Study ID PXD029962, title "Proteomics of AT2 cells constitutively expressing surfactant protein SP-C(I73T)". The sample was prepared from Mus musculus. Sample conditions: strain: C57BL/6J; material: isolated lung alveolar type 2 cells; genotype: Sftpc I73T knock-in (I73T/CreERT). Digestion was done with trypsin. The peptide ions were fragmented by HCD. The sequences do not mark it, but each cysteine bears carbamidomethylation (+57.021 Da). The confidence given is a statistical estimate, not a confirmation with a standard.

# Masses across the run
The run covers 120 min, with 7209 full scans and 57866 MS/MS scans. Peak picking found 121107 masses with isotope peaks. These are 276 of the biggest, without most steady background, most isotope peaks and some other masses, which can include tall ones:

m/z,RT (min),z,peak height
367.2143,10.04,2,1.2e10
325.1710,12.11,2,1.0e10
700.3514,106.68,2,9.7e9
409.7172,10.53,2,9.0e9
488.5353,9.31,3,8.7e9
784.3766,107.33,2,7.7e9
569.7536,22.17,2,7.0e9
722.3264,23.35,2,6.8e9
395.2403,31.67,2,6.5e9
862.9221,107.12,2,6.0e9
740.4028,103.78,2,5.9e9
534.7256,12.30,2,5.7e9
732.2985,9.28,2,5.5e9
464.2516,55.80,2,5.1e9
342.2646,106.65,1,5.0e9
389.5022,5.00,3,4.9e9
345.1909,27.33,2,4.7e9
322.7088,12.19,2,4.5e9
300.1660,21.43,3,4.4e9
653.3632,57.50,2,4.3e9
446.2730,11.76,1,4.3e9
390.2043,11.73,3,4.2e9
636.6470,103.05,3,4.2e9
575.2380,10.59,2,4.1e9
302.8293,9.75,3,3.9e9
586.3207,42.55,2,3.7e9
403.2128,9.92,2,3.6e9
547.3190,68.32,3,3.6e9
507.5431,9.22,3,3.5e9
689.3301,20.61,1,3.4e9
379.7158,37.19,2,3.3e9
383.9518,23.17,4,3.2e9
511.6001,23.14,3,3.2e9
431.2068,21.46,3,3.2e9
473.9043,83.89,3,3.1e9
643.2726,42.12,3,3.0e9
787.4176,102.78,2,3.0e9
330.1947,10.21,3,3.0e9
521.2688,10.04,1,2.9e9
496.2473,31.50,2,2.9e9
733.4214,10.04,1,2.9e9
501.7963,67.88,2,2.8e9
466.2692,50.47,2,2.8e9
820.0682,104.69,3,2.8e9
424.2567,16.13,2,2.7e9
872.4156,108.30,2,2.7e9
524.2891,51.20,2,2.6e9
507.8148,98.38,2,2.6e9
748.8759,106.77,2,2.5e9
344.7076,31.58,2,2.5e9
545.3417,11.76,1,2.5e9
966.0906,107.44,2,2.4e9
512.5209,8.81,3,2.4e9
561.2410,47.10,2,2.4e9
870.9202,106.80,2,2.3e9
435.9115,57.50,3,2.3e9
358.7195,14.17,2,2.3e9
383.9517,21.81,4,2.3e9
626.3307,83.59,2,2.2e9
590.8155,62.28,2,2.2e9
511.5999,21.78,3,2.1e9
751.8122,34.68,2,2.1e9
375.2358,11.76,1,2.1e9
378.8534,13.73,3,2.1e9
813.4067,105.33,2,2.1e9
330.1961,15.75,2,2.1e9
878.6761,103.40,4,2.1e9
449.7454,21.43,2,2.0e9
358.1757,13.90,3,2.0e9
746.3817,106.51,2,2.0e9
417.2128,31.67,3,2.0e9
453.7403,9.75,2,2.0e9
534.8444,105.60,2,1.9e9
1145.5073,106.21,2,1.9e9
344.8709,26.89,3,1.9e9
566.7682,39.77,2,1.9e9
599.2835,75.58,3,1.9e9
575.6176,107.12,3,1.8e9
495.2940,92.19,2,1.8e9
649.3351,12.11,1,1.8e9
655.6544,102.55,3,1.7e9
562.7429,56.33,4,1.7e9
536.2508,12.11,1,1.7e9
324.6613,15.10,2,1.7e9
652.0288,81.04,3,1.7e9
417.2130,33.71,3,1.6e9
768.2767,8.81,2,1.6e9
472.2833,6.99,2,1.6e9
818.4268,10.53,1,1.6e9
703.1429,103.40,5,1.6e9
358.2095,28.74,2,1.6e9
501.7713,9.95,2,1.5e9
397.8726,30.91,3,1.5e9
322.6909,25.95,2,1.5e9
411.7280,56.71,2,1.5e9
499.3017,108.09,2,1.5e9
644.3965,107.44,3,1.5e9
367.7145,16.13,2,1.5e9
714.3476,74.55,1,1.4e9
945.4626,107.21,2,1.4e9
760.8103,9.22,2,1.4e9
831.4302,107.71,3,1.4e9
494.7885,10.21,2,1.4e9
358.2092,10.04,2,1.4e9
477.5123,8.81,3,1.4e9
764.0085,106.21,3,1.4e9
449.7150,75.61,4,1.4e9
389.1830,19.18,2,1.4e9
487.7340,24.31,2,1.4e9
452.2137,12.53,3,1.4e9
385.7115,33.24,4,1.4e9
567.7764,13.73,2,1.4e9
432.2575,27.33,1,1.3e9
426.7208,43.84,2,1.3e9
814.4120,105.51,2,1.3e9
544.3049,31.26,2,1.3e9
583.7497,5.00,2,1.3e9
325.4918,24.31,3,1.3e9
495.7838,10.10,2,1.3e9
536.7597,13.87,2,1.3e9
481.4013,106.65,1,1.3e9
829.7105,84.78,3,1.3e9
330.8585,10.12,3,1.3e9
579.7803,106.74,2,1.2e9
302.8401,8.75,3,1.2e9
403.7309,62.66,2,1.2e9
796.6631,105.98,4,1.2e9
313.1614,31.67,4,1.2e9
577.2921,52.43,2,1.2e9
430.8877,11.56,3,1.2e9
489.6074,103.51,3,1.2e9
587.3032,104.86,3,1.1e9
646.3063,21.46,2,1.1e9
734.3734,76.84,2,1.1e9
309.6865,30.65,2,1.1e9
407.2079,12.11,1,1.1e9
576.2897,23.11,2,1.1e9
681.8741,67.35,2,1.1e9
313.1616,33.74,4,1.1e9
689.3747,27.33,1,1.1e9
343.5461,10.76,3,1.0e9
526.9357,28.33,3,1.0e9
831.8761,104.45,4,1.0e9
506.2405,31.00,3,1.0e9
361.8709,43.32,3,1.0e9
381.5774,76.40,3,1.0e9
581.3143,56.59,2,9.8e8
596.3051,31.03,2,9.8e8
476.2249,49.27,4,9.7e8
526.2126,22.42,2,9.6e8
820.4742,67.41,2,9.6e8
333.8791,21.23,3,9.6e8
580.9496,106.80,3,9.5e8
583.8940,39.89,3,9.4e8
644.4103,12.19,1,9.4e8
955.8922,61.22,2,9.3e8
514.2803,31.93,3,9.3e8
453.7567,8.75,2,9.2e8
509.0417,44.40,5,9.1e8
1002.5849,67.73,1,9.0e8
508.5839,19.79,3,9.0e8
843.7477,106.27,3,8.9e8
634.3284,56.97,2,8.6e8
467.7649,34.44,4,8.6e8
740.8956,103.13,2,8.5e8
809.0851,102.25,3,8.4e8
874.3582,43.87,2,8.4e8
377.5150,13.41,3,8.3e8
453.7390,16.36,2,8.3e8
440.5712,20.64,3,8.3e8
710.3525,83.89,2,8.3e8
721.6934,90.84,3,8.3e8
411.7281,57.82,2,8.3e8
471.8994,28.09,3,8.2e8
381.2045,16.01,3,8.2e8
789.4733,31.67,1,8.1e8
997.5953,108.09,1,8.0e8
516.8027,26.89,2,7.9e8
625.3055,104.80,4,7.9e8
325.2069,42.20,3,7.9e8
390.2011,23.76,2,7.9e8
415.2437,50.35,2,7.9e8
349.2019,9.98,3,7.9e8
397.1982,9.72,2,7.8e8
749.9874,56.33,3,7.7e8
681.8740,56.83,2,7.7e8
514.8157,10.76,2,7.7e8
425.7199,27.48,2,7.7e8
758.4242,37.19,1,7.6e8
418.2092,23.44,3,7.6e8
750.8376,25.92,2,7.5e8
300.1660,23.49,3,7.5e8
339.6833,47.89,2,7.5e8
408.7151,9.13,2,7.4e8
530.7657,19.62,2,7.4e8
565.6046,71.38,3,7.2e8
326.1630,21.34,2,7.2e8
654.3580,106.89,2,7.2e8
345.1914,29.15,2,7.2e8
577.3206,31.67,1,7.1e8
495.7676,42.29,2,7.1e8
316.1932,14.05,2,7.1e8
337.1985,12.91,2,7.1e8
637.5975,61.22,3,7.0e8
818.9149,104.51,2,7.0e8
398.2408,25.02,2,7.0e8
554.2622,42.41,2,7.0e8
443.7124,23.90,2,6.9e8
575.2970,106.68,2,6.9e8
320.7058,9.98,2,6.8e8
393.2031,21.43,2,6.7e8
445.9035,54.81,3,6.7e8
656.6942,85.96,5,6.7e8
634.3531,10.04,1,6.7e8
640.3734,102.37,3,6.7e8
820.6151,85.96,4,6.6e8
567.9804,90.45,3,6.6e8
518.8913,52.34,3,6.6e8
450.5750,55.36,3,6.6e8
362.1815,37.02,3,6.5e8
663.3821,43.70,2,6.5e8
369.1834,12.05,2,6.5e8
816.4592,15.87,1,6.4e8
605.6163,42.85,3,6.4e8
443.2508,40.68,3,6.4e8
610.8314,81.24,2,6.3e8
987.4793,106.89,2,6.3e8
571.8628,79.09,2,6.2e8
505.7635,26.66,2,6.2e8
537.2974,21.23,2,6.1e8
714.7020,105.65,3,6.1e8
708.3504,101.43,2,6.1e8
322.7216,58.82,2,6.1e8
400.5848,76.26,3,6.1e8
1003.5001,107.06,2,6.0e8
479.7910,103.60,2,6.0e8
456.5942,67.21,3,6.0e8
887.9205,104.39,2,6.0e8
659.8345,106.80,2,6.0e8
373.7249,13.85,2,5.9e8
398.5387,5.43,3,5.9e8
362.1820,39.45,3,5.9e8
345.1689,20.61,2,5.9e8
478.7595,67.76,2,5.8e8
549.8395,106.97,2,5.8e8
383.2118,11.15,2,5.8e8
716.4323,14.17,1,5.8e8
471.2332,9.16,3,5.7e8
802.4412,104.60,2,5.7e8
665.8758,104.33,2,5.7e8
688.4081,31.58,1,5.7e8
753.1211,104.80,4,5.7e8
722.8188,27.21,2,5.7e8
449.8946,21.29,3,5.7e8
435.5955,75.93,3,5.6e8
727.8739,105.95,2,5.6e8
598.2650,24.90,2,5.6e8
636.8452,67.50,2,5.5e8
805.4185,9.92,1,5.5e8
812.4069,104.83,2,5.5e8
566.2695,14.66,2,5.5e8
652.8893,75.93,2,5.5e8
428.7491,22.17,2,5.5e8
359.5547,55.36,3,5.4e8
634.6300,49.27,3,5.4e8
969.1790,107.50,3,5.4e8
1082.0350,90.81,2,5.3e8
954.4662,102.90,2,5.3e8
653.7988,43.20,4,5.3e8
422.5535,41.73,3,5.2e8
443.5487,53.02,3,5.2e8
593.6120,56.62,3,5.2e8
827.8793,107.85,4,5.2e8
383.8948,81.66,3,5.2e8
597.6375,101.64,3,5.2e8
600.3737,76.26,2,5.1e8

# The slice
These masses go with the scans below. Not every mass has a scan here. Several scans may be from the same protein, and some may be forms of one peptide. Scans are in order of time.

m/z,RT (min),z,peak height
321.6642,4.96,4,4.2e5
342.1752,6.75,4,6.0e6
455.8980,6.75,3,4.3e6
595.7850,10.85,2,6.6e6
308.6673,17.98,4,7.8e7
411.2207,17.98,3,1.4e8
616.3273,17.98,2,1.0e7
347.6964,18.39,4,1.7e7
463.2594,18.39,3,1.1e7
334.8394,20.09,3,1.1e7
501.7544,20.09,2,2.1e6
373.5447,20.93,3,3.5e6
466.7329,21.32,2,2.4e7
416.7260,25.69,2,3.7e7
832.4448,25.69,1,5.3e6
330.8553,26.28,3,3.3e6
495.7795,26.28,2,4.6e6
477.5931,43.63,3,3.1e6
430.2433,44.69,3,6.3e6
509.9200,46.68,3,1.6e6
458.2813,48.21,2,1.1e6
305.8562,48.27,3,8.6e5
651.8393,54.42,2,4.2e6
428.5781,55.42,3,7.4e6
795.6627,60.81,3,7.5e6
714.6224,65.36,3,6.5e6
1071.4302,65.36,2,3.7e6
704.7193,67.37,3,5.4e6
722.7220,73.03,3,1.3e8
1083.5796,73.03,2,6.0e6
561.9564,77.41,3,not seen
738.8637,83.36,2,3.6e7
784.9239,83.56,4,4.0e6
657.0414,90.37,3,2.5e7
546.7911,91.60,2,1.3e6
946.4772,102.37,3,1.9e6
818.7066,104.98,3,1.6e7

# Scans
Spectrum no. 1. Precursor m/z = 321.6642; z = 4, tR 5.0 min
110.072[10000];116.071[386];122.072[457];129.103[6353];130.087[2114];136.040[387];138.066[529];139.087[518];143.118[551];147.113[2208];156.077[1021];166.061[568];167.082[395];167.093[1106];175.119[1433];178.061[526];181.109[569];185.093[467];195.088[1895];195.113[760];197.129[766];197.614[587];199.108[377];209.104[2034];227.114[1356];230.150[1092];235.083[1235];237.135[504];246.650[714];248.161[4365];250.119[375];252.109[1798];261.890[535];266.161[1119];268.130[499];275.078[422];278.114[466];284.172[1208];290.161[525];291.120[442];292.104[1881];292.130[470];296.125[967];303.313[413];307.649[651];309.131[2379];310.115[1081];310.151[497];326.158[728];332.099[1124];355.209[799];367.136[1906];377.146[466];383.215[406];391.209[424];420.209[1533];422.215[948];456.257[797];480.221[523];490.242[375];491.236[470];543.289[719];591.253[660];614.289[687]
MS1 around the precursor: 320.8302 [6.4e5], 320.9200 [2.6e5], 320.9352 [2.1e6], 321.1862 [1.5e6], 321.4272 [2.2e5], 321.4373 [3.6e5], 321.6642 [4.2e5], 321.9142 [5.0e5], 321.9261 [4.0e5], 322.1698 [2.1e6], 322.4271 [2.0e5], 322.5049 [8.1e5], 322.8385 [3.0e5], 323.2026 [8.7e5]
Candidate: NEKGQLGHGDTK (confidence 0.90)
Protein: Protein RCC2 (Rcc2, Q8BK67)
Ion assignments: {"H immonium": 110.07, "y2-NH3^2": 116.07, "y1-H2O": 129.10, "y1-NH3": 130.09, "y1": 147.11, "y2-H2O": 230.15, "y2": 248.16, "y6^2": 307.65, "int HGD": 310.12, "int GHGD": 367.14, "y4": 420.21, "y6": 614.29}
Probable co-eluting peptide: NHGISTAHK (3+), giving b2 252.11, y2 284.17, b3 309.13, y3 355.21, b4 422.22, y4 456.26, y5 543.29

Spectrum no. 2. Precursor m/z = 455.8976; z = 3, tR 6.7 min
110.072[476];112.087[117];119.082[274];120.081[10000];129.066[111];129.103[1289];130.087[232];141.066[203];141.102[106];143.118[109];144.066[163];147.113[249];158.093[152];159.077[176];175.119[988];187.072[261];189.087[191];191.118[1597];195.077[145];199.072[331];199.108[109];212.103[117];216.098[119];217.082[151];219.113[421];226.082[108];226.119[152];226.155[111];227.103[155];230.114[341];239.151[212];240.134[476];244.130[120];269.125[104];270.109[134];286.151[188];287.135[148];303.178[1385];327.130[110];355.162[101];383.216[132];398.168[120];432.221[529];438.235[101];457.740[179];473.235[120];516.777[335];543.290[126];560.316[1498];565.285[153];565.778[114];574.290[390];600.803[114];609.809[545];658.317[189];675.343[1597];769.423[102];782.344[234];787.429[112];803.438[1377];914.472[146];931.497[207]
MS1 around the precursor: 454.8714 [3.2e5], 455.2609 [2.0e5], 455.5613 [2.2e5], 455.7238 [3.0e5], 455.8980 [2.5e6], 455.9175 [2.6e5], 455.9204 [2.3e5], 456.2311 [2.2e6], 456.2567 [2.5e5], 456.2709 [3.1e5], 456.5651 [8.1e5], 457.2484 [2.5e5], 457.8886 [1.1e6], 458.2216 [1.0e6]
Candidate: FADTQKDKEQR (confidence 0.99)
Protein: CUGBP Elav-like family member 2 (Celf2, Q9Z0H4)
Ion assignments: {"R-NH3 immonium": 112.09, "F immonium": 120.08, "y1-NH3": 158.09, "int AD-CO": 159.08, "y1": 175.12, "int AD": 187.07, "int DT-CO": 189.09, "a2": 191.12, "int DT-H2O": 199.07, "int TQ-H2O": 212.10, "int DT": 217.08, "b2": 219.11, "int TQ": 230.11, "int KD": 244.13, "y2-NH3": 286.15, "y2": 303.18, "y3": 432.22, "y7-NH3^2": 457.74, "int DTQK": 473.24, "y8^2": 516.78, "y4-NH3": 543.29, "y4": 560.32, "y9-H2O^2": 565.29, "y9-NH3^2": 565.78, "y9^2": 574.29, "y10-H2O^2": 600.80, "y10^2": 609.81, "y5-NH3": 658.32, "y5": 675.34, "y6": 803.44, "y7-NH3": 914.47, "y7": 931.50}

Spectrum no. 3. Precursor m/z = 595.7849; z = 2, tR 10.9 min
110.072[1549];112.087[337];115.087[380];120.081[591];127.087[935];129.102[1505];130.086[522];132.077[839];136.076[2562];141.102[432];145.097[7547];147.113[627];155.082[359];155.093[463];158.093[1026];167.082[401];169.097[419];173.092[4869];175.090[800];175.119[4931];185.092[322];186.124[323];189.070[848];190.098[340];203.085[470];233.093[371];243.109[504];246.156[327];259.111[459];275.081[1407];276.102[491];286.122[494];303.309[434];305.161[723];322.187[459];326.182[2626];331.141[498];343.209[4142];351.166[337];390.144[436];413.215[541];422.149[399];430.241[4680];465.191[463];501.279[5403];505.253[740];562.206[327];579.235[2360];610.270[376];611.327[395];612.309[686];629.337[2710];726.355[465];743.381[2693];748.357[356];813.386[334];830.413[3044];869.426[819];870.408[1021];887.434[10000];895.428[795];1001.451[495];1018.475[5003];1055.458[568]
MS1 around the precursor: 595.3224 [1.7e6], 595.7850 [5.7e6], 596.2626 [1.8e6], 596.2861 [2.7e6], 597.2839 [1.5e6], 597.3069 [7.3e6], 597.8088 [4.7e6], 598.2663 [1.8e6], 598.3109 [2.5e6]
Candidate: TAMGSNQASPAR (confidence 0.99)
Protein: Protein Niban 1 (Niban1, Q3UW53)
Ion assignments: {"R-NH3 immonium": 112.09, "int PA-CO": 141.10, "a2": 145.10, "b2-H2O": 155.08, "y1-NH3": 158.09, "int SP-H2O": 167.08, "int PA": 169.10, "b2": 173.09, "int AM-CO": 175.09, "y1": 175.12, "int SP": 185.09, "int MG": 189.07, "int AM": 203.09, "int NQ": 243.11, "y2": 246.16, "int MGS": 276.10, "b3-H2O": 286.12, "y3-NH3": 326.18, "y3": 343.21, "int MGSN": 390.14, "y4-NH3": 413.22, "y4": 430.24, "y5": 501.28, "y6-H2O": 611.33, "y6-NH3": 612.31, "y6": 629.34, "y7-NH3": 726.36, "y7": 743.38, "y8-NH3": 813.39, "y8": 830.41, "y9-H2O": 869.43, "y9-NH3": 870.41, "y9": 887.43, "y10-NH3": 1001.45, "y10": 1018.48}

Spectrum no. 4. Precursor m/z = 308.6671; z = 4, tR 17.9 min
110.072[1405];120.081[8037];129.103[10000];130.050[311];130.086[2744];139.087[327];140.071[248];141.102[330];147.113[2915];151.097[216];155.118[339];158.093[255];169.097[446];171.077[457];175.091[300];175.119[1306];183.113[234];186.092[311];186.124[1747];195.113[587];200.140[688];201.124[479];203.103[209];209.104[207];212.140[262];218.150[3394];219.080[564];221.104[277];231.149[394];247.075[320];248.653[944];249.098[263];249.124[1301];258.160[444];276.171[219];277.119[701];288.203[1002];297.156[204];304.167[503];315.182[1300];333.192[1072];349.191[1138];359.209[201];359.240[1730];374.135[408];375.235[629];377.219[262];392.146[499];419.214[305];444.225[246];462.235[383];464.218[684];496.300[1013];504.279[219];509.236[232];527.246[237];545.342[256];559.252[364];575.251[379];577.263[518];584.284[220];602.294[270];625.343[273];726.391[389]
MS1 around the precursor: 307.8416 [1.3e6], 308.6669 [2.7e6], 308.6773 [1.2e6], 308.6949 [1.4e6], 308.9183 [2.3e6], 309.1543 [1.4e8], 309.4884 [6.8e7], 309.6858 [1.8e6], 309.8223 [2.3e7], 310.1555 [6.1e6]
Candidate: TKFETEHALR (confidence 0.99)
Protein: Keratin, type I cytoskeletal 19 (Krt19, P19001) (or a close relative)
Ion assignments: {"H immonium": 110.07, "F immonium": 120.08, "y1-NH3": 158.09, "y1": 175.12, "b2-H2O": 212.14, "y4^2": 248.65, "y2": 288.20, "precursor-H2O^4": 304.17, "b3-H2O": 359.21, "y3": 359.24, "b3": 377.22, "y7-H2O^2": 419.21, "b8-NH3^2": 464.22, "y4": 496.30, "y5": 625.34, "y6": 726.39}
Probable co-eluting peptide: GKFEDMAK (3+), giving y1 147.11, b2 186.12, y2 218.15, b3 333.19, y3 349.19, b4 462.24, b5 577.26

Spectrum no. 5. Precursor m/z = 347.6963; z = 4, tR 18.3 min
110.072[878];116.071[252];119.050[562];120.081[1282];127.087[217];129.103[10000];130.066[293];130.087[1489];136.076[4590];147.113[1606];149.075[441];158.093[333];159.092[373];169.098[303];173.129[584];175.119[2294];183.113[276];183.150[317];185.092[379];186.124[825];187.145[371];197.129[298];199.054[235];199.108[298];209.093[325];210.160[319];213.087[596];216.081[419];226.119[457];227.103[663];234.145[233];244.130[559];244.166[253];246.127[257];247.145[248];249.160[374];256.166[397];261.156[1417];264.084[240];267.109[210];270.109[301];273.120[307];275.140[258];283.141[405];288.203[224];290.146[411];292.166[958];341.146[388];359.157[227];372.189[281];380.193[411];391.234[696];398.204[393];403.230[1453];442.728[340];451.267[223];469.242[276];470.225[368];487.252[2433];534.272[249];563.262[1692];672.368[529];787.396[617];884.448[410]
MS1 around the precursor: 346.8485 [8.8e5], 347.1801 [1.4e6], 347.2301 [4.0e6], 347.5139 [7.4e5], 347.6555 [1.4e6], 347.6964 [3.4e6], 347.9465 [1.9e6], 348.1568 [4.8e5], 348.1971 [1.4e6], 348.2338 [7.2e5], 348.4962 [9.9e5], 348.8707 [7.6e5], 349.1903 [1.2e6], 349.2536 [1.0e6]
Candidate: LYKVPDGKPENK (confidence 0.99)
Protein: Inorganic pyrophosphatase 2, mitochondrial (Ppa2, Q91VM9)
Ion assignments: {"y1-H2O": 129.10, "y1-NH3": 130.09, "Y immonium": 136.08, "y1": 147.11, "y4^2": 244.13, "a2": 249.16, "y2": 261.16, "int PDG": 270.11, "int PEN": 341.15, "y3-H2O": 372.19, "int YKV": 391.23, "int PDGK": 398.20, "y8^2": 442.73, "y4-H2O": 469.24, "y4-NH3": 470.23, "y4": 487.25, "y6": 672.37, "y7": 787.40, "y8": 884.45}

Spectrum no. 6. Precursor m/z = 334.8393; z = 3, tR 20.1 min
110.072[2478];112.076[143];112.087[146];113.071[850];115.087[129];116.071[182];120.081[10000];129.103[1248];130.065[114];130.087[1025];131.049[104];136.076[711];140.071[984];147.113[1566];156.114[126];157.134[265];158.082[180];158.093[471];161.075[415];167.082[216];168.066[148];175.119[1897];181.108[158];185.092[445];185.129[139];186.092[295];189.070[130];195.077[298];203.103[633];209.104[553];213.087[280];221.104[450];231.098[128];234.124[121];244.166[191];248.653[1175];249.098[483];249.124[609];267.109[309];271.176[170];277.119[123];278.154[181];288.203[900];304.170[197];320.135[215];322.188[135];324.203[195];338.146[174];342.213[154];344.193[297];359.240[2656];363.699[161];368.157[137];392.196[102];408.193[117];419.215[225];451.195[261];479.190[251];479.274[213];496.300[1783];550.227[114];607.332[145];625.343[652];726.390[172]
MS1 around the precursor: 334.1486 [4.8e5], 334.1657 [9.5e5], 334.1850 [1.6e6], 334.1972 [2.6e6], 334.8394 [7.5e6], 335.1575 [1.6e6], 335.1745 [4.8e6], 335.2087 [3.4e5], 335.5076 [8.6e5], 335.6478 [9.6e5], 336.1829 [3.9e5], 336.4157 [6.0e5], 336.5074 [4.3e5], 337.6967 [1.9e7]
Relative to scan 4, the neutral mass is about 229.14 Da lighter. Shared peaks include scan 4's y1, y2, y3, y4, y4^2, y5 and y6.
Candidate: FETEHALR (confidence 0.99)
Protein: Keratin, type I cytoskeletal 19 (Krt19, P19001) (or a close relative)
Ion assignments: {"H immonium": 110.07, "R-NH3 immonium": 112.09, "F immonium": 120.08, "int AL-CO": 157.13, "y1-NH3": 158.09, "y1": 175.12, "int HA-CO": 181.11, "int AL": 185.13, "int ET-CO": 203.10, "int HA": 209.10, "int ET-H2O": 213.09, "int ET": 231.10, "y4^2": 248.65, "int EH-H2O": 249.10, "a2": 249.12, "int EH": 267.11, "y2-NH3": 271.18, "b2": 277.12, "y2": 288.20, "y5-H2O^2": 304.17, "int EHA-H2O": 320.14, "int HAL": 322.19, "int EHA": 338.15, "y3-NH3": 342.21, "y3": 359.24, "y6^2": 363.70, "int TEH": 368.16, "y7-H2O^2": 419.22, "y4-NH3": 479.27, "y4": 496.30, "y5-H2O": 607.33, "y5": 625.34, "y6": 726.39}

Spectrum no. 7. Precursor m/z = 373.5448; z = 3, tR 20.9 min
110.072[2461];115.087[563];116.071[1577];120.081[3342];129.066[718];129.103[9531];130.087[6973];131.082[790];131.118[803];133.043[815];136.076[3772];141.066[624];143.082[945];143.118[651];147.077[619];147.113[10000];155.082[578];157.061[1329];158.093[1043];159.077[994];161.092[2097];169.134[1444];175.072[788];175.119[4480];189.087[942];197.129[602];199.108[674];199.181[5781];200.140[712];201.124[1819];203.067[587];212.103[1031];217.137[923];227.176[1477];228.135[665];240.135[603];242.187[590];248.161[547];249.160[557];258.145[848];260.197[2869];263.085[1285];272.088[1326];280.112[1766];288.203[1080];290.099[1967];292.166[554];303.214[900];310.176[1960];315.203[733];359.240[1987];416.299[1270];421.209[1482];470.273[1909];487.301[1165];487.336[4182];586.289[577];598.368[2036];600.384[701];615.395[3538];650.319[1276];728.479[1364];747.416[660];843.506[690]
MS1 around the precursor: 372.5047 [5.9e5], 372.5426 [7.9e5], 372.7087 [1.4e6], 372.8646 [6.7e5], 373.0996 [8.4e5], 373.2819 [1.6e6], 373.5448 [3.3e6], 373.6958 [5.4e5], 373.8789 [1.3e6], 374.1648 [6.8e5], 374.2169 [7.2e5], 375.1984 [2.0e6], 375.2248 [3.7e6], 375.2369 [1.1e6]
Candidate: TSSDLQALRK (confidence 0.99)
Protein: Coiled-coil domain-containing protein 39 (Ccdc39, Q9D5Y1)
Ion assignments: {"y1-H2O": 129.10, "y1-NH3": 130.09, "y1": 147.11, "a2": 161.09, "b2": 189.09, "y3-NH3^2": 200.14, "int SSD-H2O": 272.09, "int SSD": 290.10, "y2": 303.21, "y3": 416.30, "y4": 487.34, "y5-NH3": 598.37, "y5": 615.40, "y6": 728.48, "y7": 843.51}

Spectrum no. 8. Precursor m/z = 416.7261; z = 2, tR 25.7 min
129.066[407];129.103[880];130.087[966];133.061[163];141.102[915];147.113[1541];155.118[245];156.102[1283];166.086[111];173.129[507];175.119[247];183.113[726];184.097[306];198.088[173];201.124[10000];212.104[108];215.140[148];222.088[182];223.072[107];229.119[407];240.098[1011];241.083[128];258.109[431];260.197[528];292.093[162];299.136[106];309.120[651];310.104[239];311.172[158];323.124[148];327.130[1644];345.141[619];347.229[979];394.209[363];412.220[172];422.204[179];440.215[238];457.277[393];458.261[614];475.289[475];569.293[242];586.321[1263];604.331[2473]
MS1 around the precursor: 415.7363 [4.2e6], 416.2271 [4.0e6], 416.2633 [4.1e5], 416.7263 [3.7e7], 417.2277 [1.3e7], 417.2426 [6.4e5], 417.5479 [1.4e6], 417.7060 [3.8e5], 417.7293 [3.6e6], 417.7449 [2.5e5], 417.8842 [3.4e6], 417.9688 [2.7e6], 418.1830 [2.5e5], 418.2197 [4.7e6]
Candidate: DIEQSIK (confidence 0.98)
Protein: Annexin A4 (Anxa4, P97429)
Ion assignments: {"y1-H2O": 129.10, "y1-NH3": 130.09, "y1": 147.11, "a2": 201.12, "b2": 229.12, "int EQ-H2O": 240.10, "int EQ": 258.11, "y2": 260.20, "int EQS-H2O": 327.13, "int EQS": 345.14, "y3": 347.23, "y4-H2O": 457.28, "y4-NH3": 458.26, "y4": 475.29, "y5-H2O": 586.32, "y5": 604.33}

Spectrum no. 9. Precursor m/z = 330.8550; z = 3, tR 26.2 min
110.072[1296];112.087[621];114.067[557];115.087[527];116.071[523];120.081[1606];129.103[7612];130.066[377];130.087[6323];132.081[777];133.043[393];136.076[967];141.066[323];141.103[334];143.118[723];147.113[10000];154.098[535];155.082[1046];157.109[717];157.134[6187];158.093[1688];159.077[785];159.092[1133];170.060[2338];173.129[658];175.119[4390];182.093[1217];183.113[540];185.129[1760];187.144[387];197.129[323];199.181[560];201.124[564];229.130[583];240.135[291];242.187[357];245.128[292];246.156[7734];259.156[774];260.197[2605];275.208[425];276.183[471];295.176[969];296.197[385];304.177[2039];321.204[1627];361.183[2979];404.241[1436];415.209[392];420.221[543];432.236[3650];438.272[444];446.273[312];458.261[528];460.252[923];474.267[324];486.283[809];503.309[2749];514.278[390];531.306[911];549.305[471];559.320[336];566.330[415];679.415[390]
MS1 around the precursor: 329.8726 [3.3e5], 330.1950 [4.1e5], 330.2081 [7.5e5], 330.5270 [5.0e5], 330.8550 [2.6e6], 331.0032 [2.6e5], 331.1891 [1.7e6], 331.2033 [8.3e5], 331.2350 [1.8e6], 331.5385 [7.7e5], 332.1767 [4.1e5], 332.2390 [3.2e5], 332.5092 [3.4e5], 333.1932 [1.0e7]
Candidate: RFQVVDAR (confidence 0.99)
Protein: 3-mercaptopyruvate sulfurtransferase (Mpst, Q99J99)
Ion assignments: {"R-NH3 immonium": 112.09, "F immonium": 120.08, "y1-H2O": 157.11, "y1-NH3": 158.09, "y1": 175.12, "y2-NH3": 229.13, "y2": 246.16, "a2": 276.18, "b2": 304.18, "y3": 361.18, "a3": 404.24, "b3-NH3": 415.21, "b3": 432.24, "y4": 460.25, "a4": 503.31, "b4-NH3": 514.28, "b4": 531.31, "y5": 559.32}

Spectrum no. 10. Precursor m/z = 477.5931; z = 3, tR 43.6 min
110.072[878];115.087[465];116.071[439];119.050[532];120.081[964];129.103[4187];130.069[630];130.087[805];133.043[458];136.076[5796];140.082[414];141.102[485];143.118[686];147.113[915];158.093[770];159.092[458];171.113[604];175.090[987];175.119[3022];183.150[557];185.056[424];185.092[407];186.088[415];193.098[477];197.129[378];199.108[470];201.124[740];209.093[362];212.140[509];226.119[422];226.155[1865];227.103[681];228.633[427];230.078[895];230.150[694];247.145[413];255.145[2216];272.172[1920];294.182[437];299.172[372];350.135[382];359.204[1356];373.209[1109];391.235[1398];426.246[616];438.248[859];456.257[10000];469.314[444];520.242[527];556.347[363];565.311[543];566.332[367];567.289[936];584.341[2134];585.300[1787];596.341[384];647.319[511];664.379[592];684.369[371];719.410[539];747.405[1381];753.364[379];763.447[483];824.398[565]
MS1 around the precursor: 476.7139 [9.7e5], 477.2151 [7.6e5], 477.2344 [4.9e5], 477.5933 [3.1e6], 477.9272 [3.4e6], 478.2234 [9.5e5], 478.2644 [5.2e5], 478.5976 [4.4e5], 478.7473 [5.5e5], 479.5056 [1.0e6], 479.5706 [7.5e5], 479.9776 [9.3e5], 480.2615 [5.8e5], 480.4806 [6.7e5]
Candidate: KVAVADYVEPSPR (confidence 0.99)
Protein: Thioredoxin reductase 2, mitochondrial (Txnrd2, Q9JLT4)
Ion assignments: {"Y immonium": 136.08, "b3-H2O^2": 141.10, "int VA-CO": 143.12, "y1-NH3": 158.09, "int VA": 171.11, "y1": 175.12, "int PS": 185.09, "int EP-CO": 199.11, "int EP-H2O": 209.09, "b5-H2O^2": 226.16, "int EP": 227.10, "y4^2": 228.63, "y2-NH3": 255.15, "y2": 272.17, "int ADY": 350.14, "y3": 359.20, "y4-H2O": 438.25, "y4": 456.26, "b5": 469.31, "a6": 556.35, "b6-H2O": 566.33, "y5-H2O": 567.29, "b6": 584.34, "y5": 585.30, "y6": 684.37, "a7": 719.41, "b7": 747.41}

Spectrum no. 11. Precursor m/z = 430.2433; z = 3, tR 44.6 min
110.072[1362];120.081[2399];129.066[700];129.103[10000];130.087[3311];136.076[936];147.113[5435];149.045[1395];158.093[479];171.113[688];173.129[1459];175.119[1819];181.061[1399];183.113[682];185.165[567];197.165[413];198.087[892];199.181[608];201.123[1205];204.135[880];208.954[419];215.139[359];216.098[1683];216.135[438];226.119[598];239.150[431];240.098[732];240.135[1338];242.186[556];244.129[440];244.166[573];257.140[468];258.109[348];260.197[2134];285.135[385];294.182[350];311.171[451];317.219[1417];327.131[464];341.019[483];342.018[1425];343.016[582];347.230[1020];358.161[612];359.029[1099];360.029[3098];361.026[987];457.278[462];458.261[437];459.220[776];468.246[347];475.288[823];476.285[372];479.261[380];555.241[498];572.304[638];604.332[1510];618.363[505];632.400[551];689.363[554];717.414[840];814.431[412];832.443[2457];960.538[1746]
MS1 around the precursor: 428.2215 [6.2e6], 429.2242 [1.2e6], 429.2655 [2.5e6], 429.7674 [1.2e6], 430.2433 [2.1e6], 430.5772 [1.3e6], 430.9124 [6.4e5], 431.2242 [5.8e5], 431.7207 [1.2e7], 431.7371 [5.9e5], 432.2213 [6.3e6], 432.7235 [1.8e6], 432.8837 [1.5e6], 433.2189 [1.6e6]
Compared with scan 8, this peptide measures about 456.27 Da heavier. Shared peaks include scan 8's y1, y2, y3, y4 and y5.
Candidate: ISQKDIEQSIK (confidence 0.99)
Protein: Annexin A4 (Anxa4, P97429)
Ion assignments: {"y1-H2O": 129.10, "y1-NH3": 130.09, "y1": 147.11, "a2": 173.13, "b2-H2O": 183.11, "b2": 201.12, "y2-H2O": 242.19, "y2": 260.20, "b3-H2O": 311.17, "y3": 347.23, "int DIE": 358.16, "b4": 457.28, "y4-NH3": 458.26, "int SQKD": 459.22, "y4": 475.29, "b5": 572.30, "y5": 604.33, "y6": 717.41, "b7": 814.43, "y7": 832.44, "y8": 960.54}

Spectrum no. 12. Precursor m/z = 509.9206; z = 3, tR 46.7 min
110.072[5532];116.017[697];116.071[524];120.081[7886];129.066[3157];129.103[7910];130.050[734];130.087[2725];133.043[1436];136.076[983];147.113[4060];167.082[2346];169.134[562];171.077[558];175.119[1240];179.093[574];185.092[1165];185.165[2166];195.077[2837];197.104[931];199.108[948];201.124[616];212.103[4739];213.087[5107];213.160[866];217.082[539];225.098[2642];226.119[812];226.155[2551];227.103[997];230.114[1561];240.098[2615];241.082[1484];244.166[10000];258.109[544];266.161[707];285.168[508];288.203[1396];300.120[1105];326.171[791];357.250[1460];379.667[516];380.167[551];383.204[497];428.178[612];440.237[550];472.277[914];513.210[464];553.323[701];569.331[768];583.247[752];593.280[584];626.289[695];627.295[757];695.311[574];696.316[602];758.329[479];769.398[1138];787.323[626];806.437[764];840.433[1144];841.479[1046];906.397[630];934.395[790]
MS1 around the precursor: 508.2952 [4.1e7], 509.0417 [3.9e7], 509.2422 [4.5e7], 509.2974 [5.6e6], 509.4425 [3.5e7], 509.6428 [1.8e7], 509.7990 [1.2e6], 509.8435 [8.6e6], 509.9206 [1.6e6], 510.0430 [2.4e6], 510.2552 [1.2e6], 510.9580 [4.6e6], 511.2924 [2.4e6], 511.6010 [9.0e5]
Candidate: EQTSELASELQHR (confidence 0.99)
Protein: GRIP1-associated protein 1 (Gripap1, Q8VD04)
Ion assignments: {"H immonium": 110.07, "y1": 175.12, "a2": 230.11, "b2-H2O": 240.10, "b2-NH3": 241.08, "b2": 258.11, "b4-H2O": 428.18, "y3": 440.24, "y4": 553.32, "y6": 769.40, "y7": 840.43}

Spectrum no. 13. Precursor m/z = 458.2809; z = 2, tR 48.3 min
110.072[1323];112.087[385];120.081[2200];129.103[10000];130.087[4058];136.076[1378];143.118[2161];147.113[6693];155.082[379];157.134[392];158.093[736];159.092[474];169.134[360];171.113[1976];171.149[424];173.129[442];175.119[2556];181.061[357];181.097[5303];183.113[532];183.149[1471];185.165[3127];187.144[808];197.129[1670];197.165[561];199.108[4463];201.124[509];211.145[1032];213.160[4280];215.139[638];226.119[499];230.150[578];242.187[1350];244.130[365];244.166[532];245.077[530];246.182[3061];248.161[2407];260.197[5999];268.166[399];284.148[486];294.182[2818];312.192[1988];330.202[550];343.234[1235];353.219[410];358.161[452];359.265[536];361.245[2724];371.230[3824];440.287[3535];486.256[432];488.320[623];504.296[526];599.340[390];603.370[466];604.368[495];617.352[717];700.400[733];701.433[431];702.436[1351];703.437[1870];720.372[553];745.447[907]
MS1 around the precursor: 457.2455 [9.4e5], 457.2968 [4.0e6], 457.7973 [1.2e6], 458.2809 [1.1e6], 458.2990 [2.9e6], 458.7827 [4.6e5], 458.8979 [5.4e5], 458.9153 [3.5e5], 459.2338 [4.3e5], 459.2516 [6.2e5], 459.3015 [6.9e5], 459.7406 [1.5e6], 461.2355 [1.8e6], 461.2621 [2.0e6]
Candidate: GLKDELLK (confidence 0.90)
Protein: Switch-associated protein 70 (Swap70, Q6A028)
Ion assignments: {"y1-H2O": 129.10, "y1-NH3": 130.09, "a2": 143.12, "y1": 147.11, "b2": 171.11, "b4-NH3^2": 199.11, "y2-H2O": 242.19, "y2": 260.20, "int DEL": 358.16, "int LKDE": 486.26, "y5-H2O": 599.34, "y5": 617.35, "y6": 745.45}

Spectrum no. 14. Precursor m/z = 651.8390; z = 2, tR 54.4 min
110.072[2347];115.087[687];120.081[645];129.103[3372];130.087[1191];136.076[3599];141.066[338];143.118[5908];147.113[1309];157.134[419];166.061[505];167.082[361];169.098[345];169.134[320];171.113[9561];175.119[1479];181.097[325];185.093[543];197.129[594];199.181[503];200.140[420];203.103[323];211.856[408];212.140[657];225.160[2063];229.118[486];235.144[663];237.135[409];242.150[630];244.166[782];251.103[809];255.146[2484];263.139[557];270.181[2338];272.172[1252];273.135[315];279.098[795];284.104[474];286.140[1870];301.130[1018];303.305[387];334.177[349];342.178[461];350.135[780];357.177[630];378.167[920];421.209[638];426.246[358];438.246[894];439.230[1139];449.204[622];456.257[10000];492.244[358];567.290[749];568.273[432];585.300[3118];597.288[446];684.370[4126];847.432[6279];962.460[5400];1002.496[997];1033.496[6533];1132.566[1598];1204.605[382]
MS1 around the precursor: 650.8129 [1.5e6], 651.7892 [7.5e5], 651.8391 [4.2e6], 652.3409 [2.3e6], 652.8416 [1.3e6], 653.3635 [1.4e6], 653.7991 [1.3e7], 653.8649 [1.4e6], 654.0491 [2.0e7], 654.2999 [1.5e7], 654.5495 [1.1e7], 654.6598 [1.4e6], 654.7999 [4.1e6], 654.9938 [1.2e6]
Compared with scan 10, this peptide measures about 128.09 Da lighter. The peaks in common include scan 10's y1, y2, y4, y5 and y6.
Candidate: VAVADYVEPSPR (confidence 0.99)
Protein: Thioredoxin reductase 2, mitochondrial (Txnrd2, Q9JLT4)
Ion assignments: {"Y immonium": 136.08, "a2": 143.12, "int PS-H2O": 167.08, "b2": 171.11, "y1": 175.12, "int PS": 185.09, "int VE": 229.12, "int YV-CO": 235.14, "int AVA": 242.15, "int DY-CO": 251.10, "y2-NH3": 255.15, "int YV": 263.14, "b3": 270.18, "y2": 272.17, "int DY": 279.10, "int VAD": 286.14, "y6-NH3^2": 334.18, "y3-NH3": 342.18, "int ADY": 350.14, "int AVAD": 357.18, "int DYV": 378.17, "y4-H2O": 438.25, "y4-NH3": 439.23, "int VADY": 449.20, "y4": 456.26, "y5-H2O": 567.29, "y5-NH3": 568.27, "y5": 585.30, "y6": 684.37, "y8": 962.46, "y9": 1033.50, "y10": 1132.57}

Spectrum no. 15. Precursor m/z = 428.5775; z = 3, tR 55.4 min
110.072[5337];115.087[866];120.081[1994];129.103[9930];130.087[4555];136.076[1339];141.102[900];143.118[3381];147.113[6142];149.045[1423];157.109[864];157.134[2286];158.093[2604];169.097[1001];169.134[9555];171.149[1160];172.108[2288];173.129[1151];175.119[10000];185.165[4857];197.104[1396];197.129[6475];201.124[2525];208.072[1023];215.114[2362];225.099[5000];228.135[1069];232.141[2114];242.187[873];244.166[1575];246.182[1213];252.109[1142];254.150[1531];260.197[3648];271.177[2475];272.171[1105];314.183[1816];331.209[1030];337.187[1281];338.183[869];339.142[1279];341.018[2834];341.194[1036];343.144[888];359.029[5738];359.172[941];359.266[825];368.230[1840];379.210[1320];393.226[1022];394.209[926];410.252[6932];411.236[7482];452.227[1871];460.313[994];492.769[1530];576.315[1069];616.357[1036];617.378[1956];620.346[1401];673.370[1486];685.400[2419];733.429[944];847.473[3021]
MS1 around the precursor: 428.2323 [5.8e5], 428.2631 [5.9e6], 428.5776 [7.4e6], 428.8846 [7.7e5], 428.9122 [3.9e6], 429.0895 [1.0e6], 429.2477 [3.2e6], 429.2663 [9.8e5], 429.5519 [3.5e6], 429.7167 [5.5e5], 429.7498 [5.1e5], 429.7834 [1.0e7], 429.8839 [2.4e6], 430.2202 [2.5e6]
Candidate: VLSHNLCTVLK (confidence 0.99)
Protein: Switch-associated protein 70 (Swap70, Q6A028)
Ion assignments: {"H immonium": 110.07, "y1-H2O": 129.10, "y1-NH3": 130.09, "y1": 147.11, "a2": 185.17, "y2-H2O": 242.19, "y2": 260.20, "int LSH": 338.18, "int SHN": 339.14, "y3": 359.27, "int LSHN": 452.23, "y4": 460.31, "y8^2": 492.77, "y5": 620.35, "y6": 733.43, "y7": 847.47}

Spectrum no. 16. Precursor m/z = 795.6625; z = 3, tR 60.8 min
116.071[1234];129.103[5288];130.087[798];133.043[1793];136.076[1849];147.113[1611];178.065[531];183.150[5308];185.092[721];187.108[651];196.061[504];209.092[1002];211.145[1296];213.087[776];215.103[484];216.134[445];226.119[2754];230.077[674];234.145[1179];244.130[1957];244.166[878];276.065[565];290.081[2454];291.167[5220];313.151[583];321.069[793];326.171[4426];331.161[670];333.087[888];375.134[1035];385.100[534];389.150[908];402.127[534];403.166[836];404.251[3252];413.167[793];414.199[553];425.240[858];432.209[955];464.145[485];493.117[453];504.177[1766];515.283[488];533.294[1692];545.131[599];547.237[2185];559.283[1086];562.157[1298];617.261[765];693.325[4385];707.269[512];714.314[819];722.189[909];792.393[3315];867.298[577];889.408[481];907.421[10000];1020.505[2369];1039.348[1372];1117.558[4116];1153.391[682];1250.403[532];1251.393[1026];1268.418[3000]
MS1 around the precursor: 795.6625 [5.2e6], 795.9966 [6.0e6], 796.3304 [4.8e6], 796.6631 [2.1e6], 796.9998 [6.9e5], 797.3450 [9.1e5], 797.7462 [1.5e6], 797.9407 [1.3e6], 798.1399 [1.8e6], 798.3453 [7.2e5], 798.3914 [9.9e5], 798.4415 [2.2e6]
Candidate: DKSTDCCGDNDPIDVCEIGSK (confidence 0.99)
Protein: Inorganic pyrophosphatase 2, mitochondrial (Ppa2, Q91VM9)
Ion assignments: {"y1-H2O": 129.10, "y1-NH3": 130.09, "C(cam) immonium": 133.04, "y1": 147.11, "int PI-CO": 183.15, "int DP-CO": 185.09, "int DV-CO": 187.11, "int PI": 211.15, "int DP": 213.09, "int DV": 215.10, "a2": 216.13, "b2-H2O": 226.12, "int DN": 230.08, "y2": 234.15, "b2": 244.13, "int DC": 276.07, "int CE": 290.08, "y3": 291.17, "b3-H2O": 313.15, "int CC": 321.07, "int DPI": 326.17, "b3": 331.16, "int CGD": 333.09, "int DVC": 375.13, "int VCE": 389.15, "int GDND": 402.13, "int CEI": 403.17, "y4": 404.25, "b4-H2O": 414.20, "int PIDV": 425.24, "b4": 432.21, "int STDC": 464.15, "int DCCG": 493.12, "int DVCE": 504.18, "y5-H2O": 515.28, "y5": 533.29, "b5": 547.24, "y10^2": 559.28, "y6": 693.33, "b6": 707.27, "int PIDVCE": 714.31, "y7": 792.39, "b7": 867.30, "y8-H2O": 889.41, "y8": 907.42, "y9": 1020.51, "b9": 1039.35, "y10": 1117.56, "b10": 1153.39, "b11-H2O": 1250.40, "b11-NH3": 1251.39, "b11": 1268.42}

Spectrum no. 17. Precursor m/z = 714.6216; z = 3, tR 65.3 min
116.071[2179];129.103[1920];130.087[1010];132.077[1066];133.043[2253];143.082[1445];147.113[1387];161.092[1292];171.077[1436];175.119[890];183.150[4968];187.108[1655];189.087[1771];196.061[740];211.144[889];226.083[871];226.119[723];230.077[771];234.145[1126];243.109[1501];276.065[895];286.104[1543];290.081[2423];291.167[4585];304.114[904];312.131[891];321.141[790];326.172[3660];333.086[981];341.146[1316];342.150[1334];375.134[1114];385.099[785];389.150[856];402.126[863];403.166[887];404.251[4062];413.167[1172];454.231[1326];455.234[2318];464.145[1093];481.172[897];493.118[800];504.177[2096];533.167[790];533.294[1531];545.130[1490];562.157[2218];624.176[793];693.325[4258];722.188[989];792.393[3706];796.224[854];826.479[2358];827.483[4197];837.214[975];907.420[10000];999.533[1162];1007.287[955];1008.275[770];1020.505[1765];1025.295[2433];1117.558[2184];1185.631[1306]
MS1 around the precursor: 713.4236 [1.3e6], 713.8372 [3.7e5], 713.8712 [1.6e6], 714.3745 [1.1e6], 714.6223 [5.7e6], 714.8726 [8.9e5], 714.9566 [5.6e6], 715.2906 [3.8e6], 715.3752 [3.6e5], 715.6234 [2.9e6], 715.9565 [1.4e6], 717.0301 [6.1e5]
Compared with scan 16, this peptide measures about 243.12 Da lighter. Shared peaks include that scan's y3, y4, y5, y6, y7, y8, y9 and y10. Shifted by that mass: that scan's b4 to 189.09 (b2 here), b5 to 304.11 (b3 here), b6 to 464.15 (b4 here), b7 to 624.18 (b5 here), b9 to 796.22 (b7 here).
Candidate: STDCCGDNDPIDVCEIGSK (confidence 0.99)
Protein: Inorganic pyrophosphatase 2, mitochondrial (Ppa2, Q91VM9)
Ion assignments: {"y1-H2O": 129.10, "y1-NH3": 130.09, "C(cam) immonium": 133.04, "y1": 147.11, "a2": 161.09, "b2-H2O": 171.08, "int PI-CO": 183.15, "b2": 189.09, "int PI": 211.14, "int DN": 230.08, "y2": 234.15, "int DC": 276.07, "b3-H2O": 286.10, "int CE": 290.08, "y3": 291.17, "b3": 304.11, "int DPI": 326.17, "int CGD": 333.09, "int DVC": 375.13, "int VCE": 389.15, "int GDND": 402.13, "int CEI": 403.17, "y4": 404.25, "b4": 464.15, "int DCCG": 493.12, "int DVCE": 504.18, "y5": 533.29, "b5": 624.18, "y6": 693.33, "y7": 792.39, "b7": 796.22, "y8": 907.42, "b9-H2O": 1007.29, "b9-NH3": 1008.28, "y9": 1020.51, "b9": 1025.30, "y10": 1117.56}

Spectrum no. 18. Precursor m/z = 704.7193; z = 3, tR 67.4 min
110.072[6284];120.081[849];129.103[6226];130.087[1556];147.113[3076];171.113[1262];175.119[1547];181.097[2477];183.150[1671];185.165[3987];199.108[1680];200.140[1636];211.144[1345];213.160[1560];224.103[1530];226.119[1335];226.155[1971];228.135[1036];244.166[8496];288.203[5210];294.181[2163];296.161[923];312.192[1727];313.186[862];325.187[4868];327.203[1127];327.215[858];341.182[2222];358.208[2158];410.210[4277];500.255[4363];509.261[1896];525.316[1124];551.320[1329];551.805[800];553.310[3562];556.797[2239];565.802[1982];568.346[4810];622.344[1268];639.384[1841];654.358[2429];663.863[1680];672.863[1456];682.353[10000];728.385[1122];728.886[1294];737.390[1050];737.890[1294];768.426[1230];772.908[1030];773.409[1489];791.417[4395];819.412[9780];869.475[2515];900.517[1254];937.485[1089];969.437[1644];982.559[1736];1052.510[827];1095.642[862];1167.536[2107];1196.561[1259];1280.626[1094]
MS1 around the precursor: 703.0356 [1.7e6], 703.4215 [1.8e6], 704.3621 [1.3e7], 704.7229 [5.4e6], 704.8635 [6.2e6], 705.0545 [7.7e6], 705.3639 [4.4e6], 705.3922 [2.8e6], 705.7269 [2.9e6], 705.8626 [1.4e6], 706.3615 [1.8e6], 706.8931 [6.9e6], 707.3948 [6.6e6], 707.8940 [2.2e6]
Candidate: RVAPEEHPTLLTEAPLNPK (confidence 0.99)
Protein: Actin, alpha cardiac muscle 1 (Actc1, P68033) (or a close relative)
Ion assignments: {"H immonium": 110.07, "b2-NH3^2": 120.08, "y1-H2O": 129.10, "y1-NH3": 130.09, "y1": 147.11, "int VA": 171.11, "int PT-H2O": 181.10, "int PL-CO": 183.15, "int PT": 199.11, "int LN-CO": 200.14, "int PL": 211.14, "y2-H2O": 226.16, "int LN": 228.14, "y2": 244.17, "int PTL-H2O": 294.18, "int PTL": 312.19, "int PLN": 325.19, "b3": 327.22, "y3-NH3": 341.18, "y3": 358.21, "b7^2": 410.21, "b9-H2O^2": 500.26, "b9^2": 509.26, "a5": 525.32, "y5-NH3": 551.32, "b5": 553.31, "b10-H2O^2": 556.80, "b10^2": 565.80, "y5": 568.35, "b11^2": 622.34, "y6": 639.38, "a6": 654.36, "b12-H2O^2": 663.86, "b12^2": 672.86, "b6": 682.35, "b13-H2O^2": 728.39, "b13-H2O^2 iso1": 728.89, "b13^2": 737.39, "b13^2 iso1": 737.89, "y7": 768.43, "b14^2": 772.91, "b14^2 iso1": 773.41, "a7": 791.42, "b7": 819.41, "y8": 869.48, "y9": 982.56, "y10": 1095.64}

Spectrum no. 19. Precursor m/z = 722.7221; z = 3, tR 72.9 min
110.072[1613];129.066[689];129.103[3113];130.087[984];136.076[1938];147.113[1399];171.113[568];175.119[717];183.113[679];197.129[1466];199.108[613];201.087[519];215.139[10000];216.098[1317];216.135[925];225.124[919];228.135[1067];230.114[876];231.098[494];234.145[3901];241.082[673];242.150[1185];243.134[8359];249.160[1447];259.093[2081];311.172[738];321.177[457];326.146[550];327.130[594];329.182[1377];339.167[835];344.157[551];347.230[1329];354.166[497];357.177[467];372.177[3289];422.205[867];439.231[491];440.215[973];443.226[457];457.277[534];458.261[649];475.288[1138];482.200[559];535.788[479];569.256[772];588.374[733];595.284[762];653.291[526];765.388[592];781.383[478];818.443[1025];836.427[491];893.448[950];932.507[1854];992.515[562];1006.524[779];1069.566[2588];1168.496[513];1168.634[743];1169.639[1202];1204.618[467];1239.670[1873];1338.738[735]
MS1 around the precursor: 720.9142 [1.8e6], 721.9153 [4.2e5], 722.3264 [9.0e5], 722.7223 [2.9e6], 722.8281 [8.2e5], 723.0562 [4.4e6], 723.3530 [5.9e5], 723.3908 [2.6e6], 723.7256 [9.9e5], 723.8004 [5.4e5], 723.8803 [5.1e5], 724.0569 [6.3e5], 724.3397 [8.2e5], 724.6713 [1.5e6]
Candidate: IEELNTQVAVHSEQIQISK (confidence 0.99)
Protein: Keratin, type I cytoskeletal 19 (Krt19, P19001) (or a close relative)
Ion assignments: {"H immonium": 110.07, "y1-H2O": 129.10, "y1-NH3": 130.09, "y1": 147.11, "int VA": 171.11, "a2": 215.14, "int NT": 216.10, "y2-H2O": 216.14, "b2-H2O": 225.12, "int LN": 228.14, "int TQ": 230.11, "int EE-CO": 231.10, "y2": 234.15, "int EE-H2O": 241.08, "int QI": 242.15, "b2": 243.13, "int EE": 259.09, "int LNT-H2O": 311.17, "int NTQ-H2O": 326.15, "int LNT": 329.18, "int ELN-H2O": 339.17, "int NTQ": 344.16, "y3": 347.23, "b3-H2O": 354.17, "int ELN": 357.18, "b3": 372.18, "int NTQV": 443.23, "y4-H2O": 457.28, "y4-NH3": 458.26, "y4": 475.29, "int HSEQ": 482.20, "y5": 588.37, "b14-NH3^2": 781.38, "y8": 932.51, "y9": 1069.57, "y10": 1168.63, "y11": 1239.67, "y12": 1338.74}

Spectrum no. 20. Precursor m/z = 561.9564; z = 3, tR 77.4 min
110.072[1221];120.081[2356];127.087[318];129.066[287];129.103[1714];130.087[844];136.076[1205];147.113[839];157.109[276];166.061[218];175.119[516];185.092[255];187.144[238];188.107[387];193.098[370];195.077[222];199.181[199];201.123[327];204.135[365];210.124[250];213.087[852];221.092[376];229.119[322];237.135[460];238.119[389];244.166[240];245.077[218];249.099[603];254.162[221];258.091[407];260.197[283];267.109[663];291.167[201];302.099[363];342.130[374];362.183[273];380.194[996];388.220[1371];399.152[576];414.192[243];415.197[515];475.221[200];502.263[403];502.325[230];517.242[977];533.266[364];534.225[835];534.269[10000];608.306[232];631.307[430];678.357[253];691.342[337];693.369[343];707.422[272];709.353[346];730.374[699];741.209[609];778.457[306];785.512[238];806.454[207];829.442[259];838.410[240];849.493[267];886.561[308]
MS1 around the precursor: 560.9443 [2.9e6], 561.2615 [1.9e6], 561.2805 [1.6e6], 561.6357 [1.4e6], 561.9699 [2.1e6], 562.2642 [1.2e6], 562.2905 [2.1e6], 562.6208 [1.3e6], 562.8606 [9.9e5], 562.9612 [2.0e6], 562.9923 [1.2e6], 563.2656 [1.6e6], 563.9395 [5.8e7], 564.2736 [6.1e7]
Candidate: REEEMKNHQEILK (confidence 0.90)
Protein: RING finger protein 214 (Rnf214, Q8BFU3)
Ion assignments: {"H immonium": 110.07, "y1-H2O": 129.10, "y1-NH3": 130.09, "y1": 147.11, "y3^2": 187.14, "y2": 260.20, "b3": 415.20, "y4": 502.33, "y11-NH3^2": 691.34}

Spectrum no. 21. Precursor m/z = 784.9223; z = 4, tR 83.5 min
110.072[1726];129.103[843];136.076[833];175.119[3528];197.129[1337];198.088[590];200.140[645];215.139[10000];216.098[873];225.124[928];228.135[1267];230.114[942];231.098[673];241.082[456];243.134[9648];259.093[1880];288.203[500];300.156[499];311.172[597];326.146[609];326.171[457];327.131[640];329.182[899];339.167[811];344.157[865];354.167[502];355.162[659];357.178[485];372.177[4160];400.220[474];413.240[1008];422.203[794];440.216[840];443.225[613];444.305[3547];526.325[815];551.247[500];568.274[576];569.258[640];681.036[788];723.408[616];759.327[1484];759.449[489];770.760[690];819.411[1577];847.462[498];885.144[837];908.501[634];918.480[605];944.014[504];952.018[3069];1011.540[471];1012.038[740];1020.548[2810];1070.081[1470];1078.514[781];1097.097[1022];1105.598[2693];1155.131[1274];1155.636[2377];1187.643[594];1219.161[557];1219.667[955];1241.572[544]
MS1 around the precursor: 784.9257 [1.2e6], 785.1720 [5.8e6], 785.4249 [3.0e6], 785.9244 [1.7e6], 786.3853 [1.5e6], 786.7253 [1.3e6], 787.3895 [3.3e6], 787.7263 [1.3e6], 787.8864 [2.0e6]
Candidate: IEELNTQVAVHSEQIQISKTEVTDLRR (confidence 0.99)
Protein: Keratin, type I cytoskeletal 19 (Krt19, P19001) (or a close relative)
Ion assignments: {"H immonium": 110.07, "y1": 175.12, "int NT-H2O": 198.09, "int LN-CO": 200.14, "a2": 215.14, "int NT": 216.10, "b2-H2O": 225.12, "int LN": 228.14, "int TQ": 230.11, "int TE": 231.10, "int EE-H2O": 241.08, "b2": 243.13, "int EE": 259.09, "int LNT-H2O": 311.17, "int NTQ-H2O": 326.15, "int LNT": 329.18, "int ELN-H2O": 339.17, "int NTQ": 344.16, "b3-H2O": 354.17, "int ELN": 357.18, "b3": 372.18, "int TQVA": 400.22, "int NTQV": 443.23, "y3": 444.31, "y12^2": 723.41, "y6": 759.45, "y15^2": 908.50, "y16^2": 952.02, "y17-H2O^2": 1011.54, "y17-NH3^2": 1012.04, "y17^2": 1020.55, "y18^2": 1070.08, "y19^2": 1105.60, "y20^2": 1155.13, "y20^2 iso1": 1155.64, "y10-NH3": 1187.64, "y21^2": 1219.16, "y21^2 iso1": 1219.67}
Probable co-eluting peptide: FGSHCGIPEQYCVSGVNTWR (3+), giving b7 759.33, y7 819.41, y8 918.48, y9 1078.51, y10 1241.57

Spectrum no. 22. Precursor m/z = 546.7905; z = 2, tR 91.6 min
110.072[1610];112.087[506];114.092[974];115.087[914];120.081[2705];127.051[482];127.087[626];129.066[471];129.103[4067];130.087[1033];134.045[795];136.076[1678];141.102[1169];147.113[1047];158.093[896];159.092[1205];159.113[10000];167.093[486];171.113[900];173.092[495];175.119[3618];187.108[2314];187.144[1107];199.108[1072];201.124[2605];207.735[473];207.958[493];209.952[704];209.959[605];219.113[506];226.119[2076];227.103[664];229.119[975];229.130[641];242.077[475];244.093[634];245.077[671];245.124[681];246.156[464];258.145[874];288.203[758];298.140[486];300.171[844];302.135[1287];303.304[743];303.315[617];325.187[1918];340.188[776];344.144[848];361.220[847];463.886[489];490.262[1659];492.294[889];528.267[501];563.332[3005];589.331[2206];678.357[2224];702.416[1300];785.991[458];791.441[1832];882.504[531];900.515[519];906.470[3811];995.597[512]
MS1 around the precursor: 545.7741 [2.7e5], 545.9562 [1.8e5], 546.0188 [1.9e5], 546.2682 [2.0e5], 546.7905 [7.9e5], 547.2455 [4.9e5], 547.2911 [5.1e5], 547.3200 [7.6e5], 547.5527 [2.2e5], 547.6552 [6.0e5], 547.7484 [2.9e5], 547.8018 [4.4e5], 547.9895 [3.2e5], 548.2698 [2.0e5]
Candidate: SVDLDAFVAR (confidence 0.99)
Protein: CD2-associated protein (Cd2ap, Q9JLQ0)
Ion assignments: {"R-NH3 immonium": 112.09, "F immonium": 120.08, "y1-NH3": 158.09, "a2": 159.11, "int VA": 171.11, "y1": 175.12, "b2": 187.11, "int DL-CO": 201.12, "int AF": 219.11, "int DL": 229.12, "y2-NH3": 229.13, "y2": 246.16, "b3": 302.14, "int DLD": 344.14, "y4": 492.29, "y5": 563.33, "y6": 678.36, "y7": 791.44, "y8": 906.47}

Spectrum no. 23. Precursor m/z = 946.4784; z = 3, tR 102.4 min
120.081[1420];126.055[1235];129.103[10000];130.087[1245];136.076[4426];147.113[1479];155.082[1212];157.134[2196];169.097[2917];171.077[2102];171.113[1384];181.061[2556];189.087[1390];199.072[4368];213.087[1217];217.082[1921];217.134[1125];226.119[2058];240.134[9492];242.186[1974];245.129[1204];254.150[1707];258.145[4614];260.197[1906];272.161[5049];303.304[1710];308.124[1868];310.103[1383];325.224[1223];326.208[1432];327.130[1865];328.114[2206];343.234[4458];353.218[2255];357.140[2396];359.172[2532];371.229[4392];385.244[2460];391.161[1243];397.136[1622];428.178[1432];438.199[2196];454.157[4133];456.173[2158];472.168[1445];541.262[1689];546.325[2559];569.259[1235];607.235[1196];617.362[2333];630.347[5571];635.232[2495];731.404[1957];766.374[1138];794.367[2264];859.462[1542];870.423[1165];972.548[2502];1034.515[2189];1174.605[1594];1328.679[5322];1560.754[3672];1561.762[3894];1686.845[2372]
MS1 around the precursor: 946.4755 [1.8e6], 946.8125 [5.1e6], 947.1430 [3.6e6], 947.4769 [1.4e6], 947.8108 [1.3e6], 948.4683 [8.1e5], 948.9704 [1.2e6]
Candidate: VSAILPGAPDNELPSNEVFQEPEEKK (confidence 0.60)
Protein: Protein Niban 1 (Niban1, Q3UW53), if the peptide is right
Ion assignments: {"F immonium": 120.08, "y1-H2O": 129.10, "y1-NH3": 130.09, "y1": 147.11, "b2-H2O": 169.10, "int PGA": 226.12, "b3-H2O": 240.13, "int SAI-H2O": 254.15, "b3": 258.15, "int SAI": 272.16, "int PDN": 327.13, "a4": 343.23, "b4-H2O": 353.22, "b4": 371.23, "int SAIL": 385.24, "int PSNE": 428.18, "int PGAPD": 438.20, "int PDNE": 456.17, "int PDNEL": 569.26, "y5": 630.35, "y7-NH3": 870.42, "y8": 1034.52, "y13": 1560.75, "y13 iso1": 1561.76, "b17-H2O": 1686.85}

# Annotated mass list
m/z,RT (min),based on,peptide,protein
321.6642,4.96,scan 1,NEKGQLGHGDTK,Rcc2
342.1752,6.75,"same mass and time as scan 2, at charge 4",FADTQKDKEQR,Celf2
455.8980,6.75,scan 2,FADTQKDKEQR,Celf2
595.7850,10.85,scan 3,TAMGSNQASPAR,Niban1
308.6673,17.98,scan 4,TKFETEHALR,Krt19 (or a close relative)
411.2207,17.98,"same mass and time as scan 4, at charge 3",TKFETEHALR,Krt19 (or a close relative)
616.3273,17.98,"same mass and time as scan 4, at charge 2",TKFETEHALR,Krt19 (or a close relative)
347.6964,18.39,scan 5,LYKVPDGKPENK,Ppa2
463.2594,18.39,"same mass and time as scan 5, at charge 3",LYKVPDGKPENK,Ppa2
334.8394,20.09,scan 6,FETEHALR,Krt19 (or a close relative)
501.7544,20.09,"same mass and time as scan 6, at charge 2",FETEHALR,Krt19 (or a close relative)
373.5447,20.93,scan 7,TSSDLQALRK,Ccdc39
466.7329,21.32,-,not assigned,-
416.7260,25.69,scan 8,DIEQSIK,Anxa4
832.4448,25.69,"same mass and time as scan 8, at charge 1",DIEQSIK,Anxa4
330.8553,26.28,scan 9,RFQVVDAR,Mpst
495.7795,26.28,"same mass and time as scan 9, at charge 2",RFQVVDAR,Mpst
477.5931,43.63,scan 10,KVAVADYVEPSPR,Txnrd2
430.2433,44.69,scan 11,ISQKDIEQSIK,Anxa4
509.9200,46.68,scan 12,EQTSELASELQHR,Gripap1
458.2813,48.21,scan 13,GLKDELLK,Swap70
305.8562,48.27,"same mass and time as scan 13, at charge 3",GLKDELLK,Swap70
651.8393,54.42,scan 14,VAVADYVEPSPR,Txnrd2
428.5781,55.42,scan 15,VLSHNLCTVLK,Swap70
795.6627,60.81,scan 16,DKSTDCCGDNDPIDVCEIGSK,Ppa2
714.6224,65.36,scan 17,STDCCGDNDPIDVCEIGSK,Ppa2
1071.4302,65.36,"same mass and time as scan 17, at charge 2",STDCCGDNDPIDVCEIGSK,Ppa2
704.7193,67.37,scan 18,RVAPEEHPTLLTEAPLNPK,Actc1 (or a close relative)
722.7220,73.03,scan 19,IEELNTQVAVHSEQIQISK,Krt19 (or a close relative)
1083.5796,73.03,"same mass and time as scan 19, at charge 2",IEELNTQVAVHSEQIQISK,Krt19 (or a close relative)
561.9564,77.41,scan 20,REEEMKNHQEILK,Rnf214
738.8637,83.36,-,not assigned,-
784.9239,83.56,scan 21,IEELNTQVAVHSEQIQISKTEVTDLRR,Krt19 (or a close relative)
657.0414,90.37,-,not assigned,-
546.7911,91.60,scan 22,SVDLDAFVAR,Cd2ap
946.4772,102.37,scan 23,VSAILPGAPDNELPSNEVFQEPEEKK (uncertain),"Niban1, if the peptide is right"
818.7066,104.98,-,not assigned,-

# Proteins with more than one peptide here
- Scans 4, 6, 19 and 21: 4 peptides of Keratin, type I cytoskeletal 19 (Krt19, P19001). These scans cover residues 170-179 and 278-304 of its 403 residues.
- Scans 5, 16 and 17: 3 peptides of Inorganic pyrophosphatase 2, mitochondrial (Ppa2, Q91VM9). These scans cover residues 151-171 and 235-246 of its 330 residues.
- Scans 8 and 11: 2 peptides of Annexin A4 (Anxa4, P97429). These scans cover residues 215-225 of its 319 residues.
- Scans 10 and 14: 2 peptides of Thioredoxin reductase 2, mitochondrial (Txnrd2, Q9JLT4). These scans cover residues 64-76 of its 524 residues.
- Scans 13 and 15: 2 peptides of Switch-associated protein 70 (Swap70, Q6A028). These scans cover residues 3-10 and 34-44 of its 585 residues.